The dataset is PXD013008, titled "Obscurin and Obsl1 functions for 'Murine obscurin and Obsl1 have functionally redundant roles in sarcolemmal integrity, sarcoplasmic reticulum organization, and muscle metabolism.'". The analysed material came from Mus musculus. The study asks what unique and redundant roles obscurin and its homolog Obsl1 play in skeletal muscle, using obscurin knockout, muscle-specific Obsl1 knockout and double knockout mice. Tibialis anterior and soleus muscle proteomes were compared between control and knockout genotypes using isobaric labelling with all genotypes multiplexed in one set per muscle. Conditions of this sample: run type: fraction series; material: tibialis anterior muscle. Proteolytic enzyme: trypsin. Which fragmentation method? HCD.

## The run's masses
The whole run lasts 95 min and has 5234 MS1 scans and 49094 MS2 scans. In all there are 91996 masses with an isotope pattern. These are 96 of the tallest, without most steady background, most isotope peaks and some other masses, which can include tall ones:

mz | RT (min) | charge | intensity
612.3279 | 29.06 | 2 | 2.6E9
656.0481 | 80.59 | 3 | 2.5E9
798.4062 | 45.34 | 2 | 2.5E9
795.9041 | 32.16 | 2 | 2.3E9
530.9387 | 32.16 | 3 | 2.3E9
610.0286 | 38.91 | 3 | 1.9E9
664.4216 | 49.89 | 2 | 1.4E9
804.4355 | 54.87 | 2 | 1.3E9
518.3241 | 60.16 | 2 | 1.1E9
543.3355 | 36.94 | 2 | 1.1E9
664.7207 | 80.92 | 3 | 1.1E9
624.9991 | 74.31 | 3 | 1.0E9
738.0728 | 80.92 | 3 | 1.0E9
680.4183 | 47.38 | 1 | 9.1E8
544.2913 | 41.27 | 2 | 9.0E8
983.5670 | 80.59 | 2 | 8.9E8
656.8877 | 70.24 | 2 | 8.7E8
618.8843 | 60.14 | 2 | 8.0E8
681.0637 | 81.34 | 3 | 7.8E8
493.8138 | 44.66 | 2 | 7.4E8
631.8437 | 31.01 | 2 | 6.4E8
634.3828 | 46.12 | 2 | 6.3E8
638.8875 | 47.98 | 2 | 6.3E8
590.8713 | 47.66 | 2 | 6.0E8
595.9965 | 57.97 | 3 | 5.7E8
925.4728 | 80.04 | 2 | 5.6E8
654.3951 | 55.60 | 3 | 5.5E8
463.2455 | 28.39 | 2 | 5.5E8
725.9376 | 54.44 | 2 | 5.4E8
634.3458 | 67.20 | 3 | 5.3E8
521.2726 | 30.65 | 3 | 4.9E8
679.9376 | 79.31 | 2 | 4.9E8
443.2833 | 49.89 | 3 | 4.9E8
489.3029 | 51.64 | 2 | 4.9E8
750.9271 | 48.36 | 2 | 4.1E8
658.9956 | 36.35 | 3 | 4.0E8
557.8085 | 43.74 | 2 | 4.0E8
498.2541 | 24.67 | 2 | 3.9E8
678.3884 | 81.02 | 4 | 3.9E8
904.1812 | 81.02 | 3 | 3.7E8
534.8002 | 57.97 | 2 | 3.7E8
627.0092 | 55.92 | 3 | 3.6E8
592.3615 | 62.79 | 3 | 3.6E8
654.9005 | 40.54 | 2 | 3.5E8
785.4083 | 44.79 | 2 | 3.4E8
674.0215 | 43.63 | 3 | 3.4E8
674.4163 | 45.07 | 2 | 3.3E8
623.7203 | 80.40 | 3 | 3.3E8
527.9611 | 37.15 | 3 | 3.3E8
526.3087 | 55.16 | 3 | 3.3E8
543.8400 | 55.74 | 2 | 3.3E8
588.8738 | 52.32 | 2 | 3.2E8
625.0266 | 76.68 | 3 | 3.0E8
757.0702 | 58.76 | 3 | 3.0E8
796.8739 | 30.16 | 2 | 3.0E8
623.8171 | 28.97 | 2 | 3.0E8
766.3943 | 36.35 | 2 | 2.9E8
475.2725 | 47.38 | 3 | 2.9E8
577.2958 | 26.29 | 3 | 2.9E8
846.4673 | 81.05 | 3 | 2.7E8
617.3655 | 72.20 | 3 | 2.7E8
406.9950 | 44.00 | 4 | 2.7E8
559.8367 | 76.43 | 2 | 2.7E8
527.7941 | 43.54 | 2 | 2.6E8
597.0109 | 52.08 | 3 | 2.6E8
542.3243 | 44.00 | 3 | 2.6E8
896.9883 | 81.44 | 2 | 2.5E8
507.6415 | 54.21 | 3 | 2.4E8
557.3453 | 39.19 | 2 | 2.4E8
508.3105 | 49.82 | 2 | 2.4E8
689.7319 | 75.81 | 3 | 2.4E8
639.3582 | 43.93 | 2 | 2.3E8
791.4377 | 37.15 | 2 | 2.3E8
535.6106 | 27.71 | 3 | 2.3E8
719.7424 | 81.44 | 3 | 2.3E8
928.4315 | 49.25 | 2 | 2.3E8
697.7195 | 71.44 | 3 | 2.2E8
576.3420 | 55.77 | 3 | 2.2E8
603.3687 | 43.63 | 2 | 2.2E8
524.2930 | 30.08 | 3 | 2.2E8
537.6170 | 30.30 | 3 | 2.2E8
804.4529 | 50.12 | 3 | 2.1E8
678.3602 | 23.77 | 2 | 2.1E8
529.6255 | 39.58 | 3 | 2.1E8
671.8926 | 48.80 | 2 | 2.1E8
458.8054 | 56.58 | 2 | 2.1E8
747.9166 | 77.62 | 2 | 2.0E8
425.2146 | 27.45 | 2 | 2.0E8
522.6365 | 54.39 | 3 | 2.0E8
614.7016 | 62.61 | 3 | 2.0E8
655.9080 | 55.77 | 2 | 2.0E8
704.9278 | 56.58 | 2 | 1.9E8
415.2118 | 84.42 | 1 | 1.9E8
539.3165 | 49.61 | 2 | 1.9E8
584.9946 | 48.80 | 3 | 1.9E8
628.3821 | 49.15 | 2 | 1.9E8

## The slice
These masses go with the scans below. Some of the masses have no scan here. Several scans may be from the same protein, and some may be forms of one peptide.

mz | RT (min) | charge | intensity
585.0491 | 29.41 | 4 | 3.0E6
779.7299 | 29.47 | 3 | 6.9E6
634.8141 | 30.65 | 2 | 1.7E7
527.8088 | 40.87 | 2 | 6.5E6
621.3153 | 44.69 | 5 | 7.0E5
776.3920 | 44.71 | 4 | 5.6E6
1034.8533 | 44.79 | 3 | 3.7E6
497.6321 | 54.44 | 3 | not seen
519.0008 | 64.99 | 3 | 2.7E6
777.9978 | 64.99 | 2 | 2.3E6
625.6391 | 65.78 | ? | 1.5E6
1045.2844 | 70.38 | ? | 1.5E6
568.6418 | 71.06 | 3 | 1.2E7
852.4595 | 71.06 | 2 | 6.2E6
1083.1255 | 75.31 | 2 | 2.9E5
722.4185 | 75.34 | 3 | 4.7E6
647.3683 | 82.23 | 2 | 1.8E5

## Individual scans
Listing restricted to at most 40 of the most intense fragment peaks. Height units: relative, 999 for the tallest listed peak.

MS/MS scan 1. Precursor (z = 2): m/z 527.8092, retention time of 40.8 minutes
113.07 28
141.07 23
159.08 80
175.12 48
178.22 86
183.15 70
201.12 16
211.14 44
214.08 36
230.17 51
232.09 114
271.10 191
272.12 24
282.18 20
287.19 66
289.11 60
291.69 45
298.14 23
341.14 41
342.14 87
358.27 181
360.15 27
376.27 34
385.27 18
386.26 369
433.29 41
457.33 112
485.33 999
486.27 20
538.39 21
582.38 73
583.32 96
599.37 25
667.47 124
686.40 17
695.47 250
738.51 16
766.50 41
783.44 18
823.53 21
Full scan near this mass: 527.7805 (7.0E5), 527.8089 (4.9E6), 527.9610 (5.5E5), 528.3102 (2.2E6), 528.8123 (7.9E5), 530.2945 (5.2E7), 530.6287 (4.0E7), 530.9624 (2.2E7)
Assignment: (tmt)-GRVGSHGR
Confidence: 0.30
Could also be: other (prob. 0.70)
Peak labels: y1 = 175.12, cleaved tag = 230.17, b1 = 287.19, b4 = 599.37, b5 = 686.40

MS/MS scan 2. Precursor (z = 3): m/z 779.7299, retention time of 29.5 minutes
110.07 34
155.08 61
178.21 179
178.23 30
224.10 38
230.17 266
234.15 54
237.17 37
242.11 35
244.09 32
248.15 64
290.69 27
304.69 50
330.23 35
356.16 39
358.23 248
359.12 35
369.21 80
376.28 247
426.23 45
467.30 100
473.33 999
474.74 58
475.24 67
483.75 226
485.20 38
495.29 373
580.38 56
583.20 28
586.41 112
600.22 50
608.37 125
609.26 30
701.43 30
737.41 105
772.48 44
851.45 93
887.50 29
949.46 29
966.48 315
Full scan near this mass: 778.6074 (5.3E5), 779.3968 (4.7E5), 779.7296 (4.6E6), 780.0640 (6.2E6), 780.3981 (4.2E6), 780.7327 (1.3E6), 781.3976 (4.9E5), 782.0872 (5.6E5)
Assignment: (tmt)-QHLENDPGSNEDADIPK(tmt)
Confidence: 0.99
Could also be: none close
Protein: Thioredoxin-like protein 1 (Txnl1, Q8CDN6)
Peak labels: immonium H = 110.07, internal PG = 155.08, internal PGS-H2O = 224.10, cleaved tag = 230.17, y2(2+) = 237.17, internal PGS = 242.11, internal EN = 244.09, b2(2+) = 248.15, b3(2+) = 304.69, a1 = 330.23, internal PGSN = 356.16, b1 = 358.23, internal END = 359.12, b4(2+) = 369.21, y1 = 376.28, b5(2+) = 426.23, a2 = 467.30, y2 = 473.33, b6-H2O(2+) = 474.74, b6-NH3(2+) = 475.24, b6(2+) = 483.75, internal PGSNE = 485.20, b2 = 495.29, a3 = 580.38, y3 = 586.41, internal PGSNED = 600.22, b3 = 608.37, y4 = 701.43, b4 = 737.41, y5 = 772.48, b5 = 851.45, y6 = 887.50, b6-NH3 = 949.46, b6 = 966.48

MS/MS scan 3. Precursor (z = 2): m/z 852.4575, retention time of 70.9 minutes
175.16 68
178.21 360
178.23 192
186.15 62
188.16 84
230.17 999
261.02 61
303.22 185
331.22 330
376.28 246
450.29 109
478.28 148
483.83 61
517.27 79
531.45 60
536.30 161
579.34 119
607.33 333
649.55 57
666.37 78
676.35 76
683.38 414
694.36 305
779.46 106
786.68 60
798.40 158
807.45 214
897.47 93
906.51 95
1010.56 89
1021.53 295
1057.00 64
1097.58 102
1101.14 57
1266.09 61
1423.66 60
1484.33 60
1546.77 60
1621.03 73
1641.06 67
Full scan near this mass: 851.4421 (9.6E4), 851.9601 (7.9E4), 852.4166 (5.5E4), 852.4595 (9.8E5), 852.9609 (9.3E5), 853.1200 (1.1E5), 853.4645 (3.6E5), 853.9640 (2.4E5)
Assignment: (tmt)-TFESLVDFC(cam)K(tmt)
Confidence: 0.99
Could also be: none close
Protein: Hydroxyacyl-coenzyme A dehydrogenase, mitochondrial (Hadh, Q61425)
Peak labels: cleaved tag = 230.17, a1 = 303.22, b1 = 331.22, y1 = 376.28, a2 = 450.29, b2 = 478.28, y2 = 536.30, a3 = 579.34, b3 = 607.33, a4 = 666.37, b4-H2O = 676.35, y3 = 683.38, b4 = 694.36, y4 = 798.40, b5 = 807.45, y5 = 897.47, b6 = 906.51, y6 = 1010.56, b7 = 1021.53, y7 = 1097.58

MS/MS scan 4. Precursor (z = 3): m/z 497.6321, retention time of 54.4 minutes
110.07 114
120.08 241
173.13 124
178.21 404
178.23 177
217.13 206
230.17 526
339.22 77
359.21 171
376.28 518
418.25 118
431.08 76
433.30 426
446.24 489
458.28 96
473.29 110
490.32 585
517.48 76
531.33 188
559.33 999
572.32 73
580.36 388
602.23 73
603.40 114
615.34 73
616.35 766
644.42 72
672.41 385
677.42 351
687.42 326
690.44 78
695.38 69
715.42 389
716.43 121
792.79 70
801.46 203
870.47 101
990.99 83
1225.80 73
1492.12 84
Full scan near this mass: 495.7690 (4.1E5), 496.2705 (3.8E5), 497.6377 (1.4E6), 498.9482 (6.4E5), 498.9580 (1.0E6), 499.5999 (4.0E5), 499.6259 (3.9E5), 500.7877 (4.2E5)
Assignment: (tmt)-SELLESLNK(tmt)
Confidence: 0.99
Could also be: none close
Protein: Pregnancy zone protein (Pzp, Q61838)
Peak labels: cleaved tag = 230.17, y1 = 376.28, a2 = 418.25, b2 = 446.24, y2-NH3 = 473.29, y2 = 490.32, a3 = 531.33, b3 = 559.33, y3 = 603.40, a4 = 644.42, b4 = 672.41, y4 = 690.44, b5 = 801.46, b6-H2O = 870.47

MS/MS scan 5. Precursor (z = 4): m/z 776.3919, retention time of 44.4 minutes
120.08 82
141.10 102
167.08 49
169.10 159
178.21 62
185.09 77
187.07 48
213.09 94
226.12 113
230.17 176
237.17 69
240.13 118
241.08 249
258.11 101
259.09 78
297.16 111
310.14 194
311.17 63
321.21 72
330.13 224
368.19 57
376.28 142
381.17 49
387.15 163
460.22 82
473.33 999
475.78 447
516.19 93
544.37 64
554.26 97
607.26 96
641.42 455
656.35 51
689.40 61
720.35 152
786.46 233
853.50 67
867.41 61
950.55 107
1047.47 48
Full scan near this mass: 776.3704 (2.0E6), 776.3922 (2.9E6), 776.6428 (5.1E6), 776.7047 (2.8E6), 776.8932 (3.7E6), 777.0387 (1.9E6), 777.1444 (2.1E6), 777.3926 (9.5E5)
Assignment: (ac)-SEAGEATTGGTTLPQAAADAPAAAPPDPAPK(tmt)
Confidence: 0.90
Could also be: none close
Protein: Y-box-binding protein 3 (Ybx3, Q9JKB3)
Peak labels: internal AP-CO = 141.10, internal AP = 169.10, internal PD-CO = 185.09, internal GE = 187.07, internal PD = 213.09, internal PQ = 226.12, cleaved tag = 230.17, y2(2+) = 237.17, internal APA = 240.13, b2-H2O = 241.08, internal EAG = 258.11, b2 = 259.09, internal PQA = 297.16, internal PPD = 310.14, internal APAA = 311.17, y4(2+) = 321.21, b3 = 330.13, internal PQAA = 368.19, y1 = 376.28, b4 = 387.15, y2 = 473.33, y7(2+) = 475.78, b5 = 516.19, y3 = 544.37, internal PQAAAD = 554.26, y4 = 641.42, y6 = 853.50, y7 = 950.55
Likely also present: (tmt)-DDM(ox)IFEDC(cam)GNVPSEPK(tmt) [z=3] - b2 = 460.22, b3 = 607.26, y4 = 689.40, b4 = 720.35, y5 = 786.46, b5 = 867.41

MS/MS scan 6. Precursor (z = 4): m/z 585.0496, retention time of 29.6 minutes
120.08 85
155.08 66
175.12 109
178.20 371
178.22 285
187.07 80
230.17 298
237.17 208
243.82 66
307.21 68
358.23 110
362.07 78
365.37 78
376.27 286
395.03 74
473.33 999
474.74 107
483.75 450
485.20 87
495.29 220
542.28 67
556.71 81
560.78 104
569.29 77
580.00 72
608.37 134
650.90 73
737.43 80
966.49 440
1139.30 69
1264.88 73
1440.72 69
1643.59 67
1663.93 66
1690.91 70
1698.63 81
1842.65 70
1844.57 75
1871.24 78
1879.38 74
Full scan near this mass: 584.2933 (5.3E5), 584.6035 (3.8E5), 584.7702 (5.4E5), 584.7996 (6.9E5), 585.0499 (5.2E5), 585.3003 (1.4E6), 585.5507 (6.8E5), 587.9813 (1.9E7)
The same neutral mass as scan 2, in a different charge state and at about the same time. The peaks in common include that scan's b2, b3, b4, b6, b6(2+), y1, y2 and y2(2+).
Assignment: (tmt)-QHLENDPGSNEDADIPK(tmt)
Confidence: 0.99
Could also be: none close
Protein: Thioredoxin-like protein 1 (Txnl1, Q8CDN6)
Peak labels: internal PG = 155.08, internal DA = 187.07, cleaved tag = 230.17, y2(2+) = 237.17, b1 = 358.23, y1 = 376.27, y2 = 473.33, b6-H2O(2+) = 474.74, b6(2+) = 483.75, internal PGSNE = 485.20, b2 = 495.29, b8(2+) = 560.78, b3 = 608.37, b4 = 737.43, b6 = 966.49

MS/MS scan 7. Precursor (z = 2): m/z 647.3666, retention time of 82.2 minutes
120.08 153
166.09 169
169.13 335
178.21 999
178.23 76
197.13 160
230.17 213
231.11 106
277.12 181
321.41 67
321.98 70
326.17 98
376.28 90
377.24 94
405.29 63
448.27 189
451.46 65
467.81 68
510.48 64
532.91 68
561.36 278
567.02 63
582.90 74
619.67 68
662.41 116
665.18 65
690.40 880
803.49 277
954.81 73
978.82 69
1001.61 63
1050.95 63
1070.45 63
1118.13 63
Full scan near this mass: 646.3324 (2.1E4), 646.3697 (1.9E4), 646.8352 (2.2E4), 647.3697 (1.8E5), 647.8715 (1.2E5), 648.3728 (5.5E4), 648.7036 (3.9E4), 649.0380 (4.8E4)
Assignment: (tmt)-FALEIPVEF
Confidence: 0.99
Could also be: none close
Protein: Murinoglobulin-1 (Mug1, P28665)
Peak labels: immonium F = 120.08, y1 = 166.09, internal PV-CO = 169.13, internal PV = 197.13, cleaved tag = 230.17, y2-H2O = 277.12, internal PVE = 326.17, b1 = 377.24, b2 = 448.27, b3 = 561.36, a4 = 662.41, b4 = 690.40, b5 = 803.49

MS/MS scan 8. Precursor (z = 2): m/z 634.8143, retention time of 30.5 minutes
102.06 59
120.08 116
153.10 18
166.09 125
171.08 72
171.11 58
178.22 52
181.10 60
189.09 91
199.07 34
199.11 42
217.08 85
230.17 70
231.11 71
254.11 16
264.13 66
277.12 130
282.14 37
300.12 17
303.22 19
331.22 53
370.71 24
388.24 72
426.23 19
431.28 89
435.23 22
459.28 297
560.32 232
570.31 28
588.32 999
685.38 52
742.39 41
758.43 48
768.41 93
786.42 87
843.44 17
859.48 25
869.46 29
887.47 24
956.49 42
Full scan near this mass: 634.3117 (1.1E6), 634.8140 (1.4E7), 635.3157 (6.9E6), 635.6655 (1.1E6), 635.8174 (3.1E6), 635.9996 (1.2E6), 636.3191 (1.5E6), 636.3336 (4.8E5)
Assignment: (tmt)-SVGDGETVEF
Confidence: 0.45
Could also be: other (prob. 0.55)
Protein: Y-box-binding protein 3 (Ybx3, Q9JKB3) (or a close relative), if the peptide is right
Peak labels: immonium E = 102.06, immonium F = 120.08, y1 = 166.09, cleaved tag = 230.17, y2-H2O = 277.12, a4 = 560.32, b4-H2O = 570.31, b4 = 588.32, b8-H2O = 956.49

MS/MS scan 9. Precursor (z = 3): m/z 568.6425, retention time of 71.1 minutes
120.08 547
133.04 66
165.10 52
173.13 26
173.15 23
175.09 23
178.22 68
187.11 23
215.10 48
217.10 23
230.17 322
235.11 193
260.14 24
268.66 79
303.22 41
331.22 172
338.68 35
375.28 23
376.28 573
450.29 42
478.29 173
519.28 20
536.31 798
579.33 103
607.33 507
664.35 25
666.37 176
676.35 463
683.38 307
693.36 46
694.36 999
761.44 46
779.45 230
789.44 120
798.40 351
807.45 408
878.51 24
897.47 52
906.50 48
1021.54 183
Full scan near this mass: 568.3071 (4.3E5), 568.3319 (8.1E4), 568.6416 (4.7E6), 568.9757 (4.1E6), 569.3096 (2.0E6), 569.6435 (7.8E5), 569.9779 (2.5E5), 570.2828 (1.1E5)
Same neutral mass as scan 3, at another charge and at about the same time. The peaks in common include that scan's b4, b5, b7, y1, y2, y3, y4 and y5.
Assignment: (tmt)-TFESLVDFC(cam)K(tmt)
Confidence: 0.99
Could also be: none close
Protein: Hydroxyacyl-coenzyme A dehydrogenase, mitochondrial (Hadh, Q61425)
Peak labels: immonium F = 120.08, immonium C(cam) = 133.04, internal VD-CO = 187.11, internal VD = 215.10, cleaved tag = 230.17, y2-NH3(2+) = 260.14, y2(2+) = 268.66, a1 = 303.22, b1 = 331.22, y1 = 376.28, a2 = 450.29, b2 = 478.29, y2-NH3 = 519.28, y2 = 536.31, a3 = 579.33, b3 = 607.33, a4 = 666.37, b4-H2O = 676.35, y3 = 683.38, b4 = 694.36, a5 = 779.45, b5-H2O = 789.44, y4 = 798.40, b5 = 807.45, y5 = 897.47, b7 = 1021.54

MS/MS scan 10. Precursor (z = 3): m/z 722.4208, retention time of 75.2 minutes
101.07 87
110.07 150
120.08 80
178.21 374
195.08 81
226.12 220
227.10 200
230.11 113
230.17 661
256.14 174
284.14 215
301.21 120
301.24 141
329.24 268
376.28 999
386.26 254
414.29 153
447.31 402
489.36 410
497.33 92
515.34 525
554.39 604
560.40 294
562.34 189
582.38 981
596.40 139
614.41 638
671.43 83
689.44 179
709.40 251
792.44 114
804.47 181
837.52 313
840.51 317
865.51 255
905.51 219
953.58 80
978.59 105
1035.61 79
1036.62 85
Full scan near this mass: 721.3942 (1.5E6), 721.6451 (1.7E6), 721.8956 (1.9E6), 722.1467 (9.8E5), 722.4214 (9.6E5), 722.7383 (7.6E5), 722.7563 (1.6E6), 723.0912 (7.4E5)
Assignment: (tmt)-VGPVPWLGPQTDEAIK(tmt)
Confidence: 0.99
Could also be: none close
Protein: Ferrochelatase, mitochondrial (Fech, P22315)
Peak labels: immonium Q = 101.07, internal PQ = 226.12, internal QT = 230.11, cleaved tag = 230.17, internal PW-CO = 256.14, internal PW = 284.14, a1 = 301.24, b1 = 329.24, y1 = 376.28, b2 = 386.26, y2 = 489.36, a4 = 554.39, y3 = 560.40, b4 = 582.38, y4-H2O = 671.43, y4 = 689.44, y12(2+) = 792.44, y5 = 804.47, a6 = 837.52, b6 = 865.51, y6 = 905.51, b7 = 978.59, b8 = 1035.61, b8 M+1 = 1036.62
Likely also present: (tmt)-ALTVPELTQQM(ox)FDAK(tmt) [z=3] - b2 = 414.29, y2 = 447.31, b3 = 515.34, y3 = 562.34, b4 = 614.41, y4 = 709.40, b6 = 840.51, b7 = 953.58

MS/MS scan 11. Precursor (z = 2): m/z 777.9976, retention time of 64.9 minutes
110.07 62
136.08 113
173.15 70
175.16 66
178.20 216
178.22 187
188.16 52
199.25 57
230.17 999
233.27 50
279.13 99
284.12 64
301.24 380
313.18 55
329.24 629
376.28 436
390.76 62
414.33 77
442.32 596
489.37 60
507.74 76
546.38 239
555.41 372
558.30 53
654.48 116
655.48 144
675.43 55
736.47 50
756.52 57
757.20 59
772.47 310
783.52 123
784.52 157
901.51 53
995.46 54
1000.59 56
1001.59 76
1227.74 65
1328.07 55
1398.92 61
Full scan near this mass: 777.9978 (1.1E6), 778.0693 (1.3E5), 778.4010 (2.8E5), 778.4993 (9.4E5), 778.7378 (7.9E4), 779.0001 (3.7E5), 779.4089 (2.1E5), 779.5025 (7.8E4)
Assignment: (tmt)-VLIVEPEGIK(tmt)
Confidence: 0.99
Could also be: none close
Protein: Murinoglobulin-1 (Mug1, P28665) (or a close relative)
Peak labels: cleaved tag = 230.17, internal PEG = 284.12, a1 = 301.24, b1 = 329.24, y1 = 376.28, a2 = 414.33, b2 = 442.32, y2 = 489.37, y3 = 546.38, b3 = 555.41, b4 = 654.48, y4 = 675.43, y5 = 772.47, b5 = 783.52, y6 = 901.51, y7 = 1000.59

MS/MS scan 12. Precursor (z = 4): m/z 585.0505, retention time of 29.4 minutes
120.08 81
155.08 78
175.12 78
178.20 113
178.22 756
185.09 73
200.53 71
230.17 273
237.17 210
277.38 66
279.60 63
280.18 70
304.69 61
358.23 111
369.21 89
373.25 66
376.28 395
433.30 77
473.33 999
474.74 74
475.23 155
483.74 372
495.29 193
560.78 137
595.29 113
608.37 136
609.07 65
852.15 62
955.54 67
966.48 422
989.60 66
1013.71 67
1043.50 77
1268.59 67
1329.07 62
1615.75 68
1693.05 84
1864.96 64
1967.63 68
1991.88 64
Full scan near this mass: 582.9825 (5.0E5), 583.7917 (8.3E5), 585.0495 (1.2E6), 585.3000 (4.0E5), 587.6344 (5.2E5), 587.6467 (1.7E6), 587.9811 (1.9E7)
The same precursor as scan 6 and at about the same time. The peaks in common include scan 6's b2, b3, b6, b6(2+), b8(2+), y1, y2 and y2(2+).
Assignment: (tmt)-QHLENDPGSNEDADIPK(tmt)
Confidence: 0.99
Could also be: none close
Protein: Thioredoxin-like protein 1 (Txnl1, Q8CDN6)
Peak labels: internal PG = 155.08, cleaved tag = 230.17, y2(2+) = 237.17, b3(2+) = 304.69, b1 = 358.23, b4(2+) = 369.21, y1 = 376.28, y2 = 473.33, b6-H2O(2+) = 474.74, b6-NH3(2+) = 475.23, b6(2+) = 483.74, b2 = 495.29, b8(2+) = 560.78, b9-H2O(2+) = 595.29, b3 = 608.37, b6 = 966.48

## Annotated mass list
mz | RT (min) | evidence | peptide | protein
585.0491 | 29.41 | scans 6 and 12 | (tmt)-QHLENDPGSNEDADIPK(tmt) | Txnl1
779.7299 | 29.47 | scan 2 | (tmt)-QHLENDPGSNEDADIPK(tmt) | Txnl1
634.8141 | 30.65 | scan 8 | (tmt)-SVGDGETVEF (only a guess) | Ybx3 (or a close relative), if the peptide is right
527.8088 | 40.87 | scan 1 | (tmt)-GRVGSHGR (only a guess) | -
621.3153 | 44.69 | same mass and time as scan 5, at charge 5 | (ac)-SEAGEATTGGTTLPQAAADAPAAAPPDPAPK(tmt) | Ybx3
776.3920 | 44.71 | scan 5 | (ac)-SEAGEATTGGTTLPQAAADAPAAAPPDPAPK(tmt) | Ybx3
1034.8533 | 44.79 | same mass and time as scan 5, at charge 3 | (ac)-SEAGEATTGGTTLPQAAADAPAAAPPDPAPK(tmt) | Ybx3
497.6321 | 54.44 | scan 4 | (tmt)-SELLESLNK(tmt) | Pzp
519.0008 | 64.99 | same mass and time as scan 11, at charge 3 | (tmt)-VLIVEPEGIK(tmt) | Mug1 (or a close relative)
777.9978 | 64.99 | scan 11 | (tmt)-VLIVEPEGIK(tmt) | Mug1 (or a close relative)
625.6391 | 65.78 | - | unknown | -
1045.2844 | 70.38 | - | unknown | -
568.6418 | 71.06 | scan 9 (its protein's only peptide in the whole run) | (tmt)-TFESLVDFC(cam)K(tmt) | Hadh (rests on one peptide)
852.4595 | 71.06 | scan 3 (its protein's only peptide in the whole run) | (tmt)-TFESLVDFC(cam)K(tmt) | Hadh (rests on one peptide)
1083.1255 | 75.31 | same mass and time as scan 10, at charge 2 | (tmt)-VGPVPWLGPQTDEAIK(tmt) | Fech
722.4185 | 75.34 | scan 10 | (tmt)-VGPVPWLGPQTDEAIK(tmt) | Fech
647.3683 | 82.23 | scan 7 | (tmt)-FALEIPVEF | Mug1

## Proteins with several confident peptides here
- Scans 7 and 11: 2 peptides of Murinoglobulin-1 (Mug1, P28665). These scans cover residues 516-524 and 904-913 of its 1476 residues. 1 of the peptides could also come from a close relative.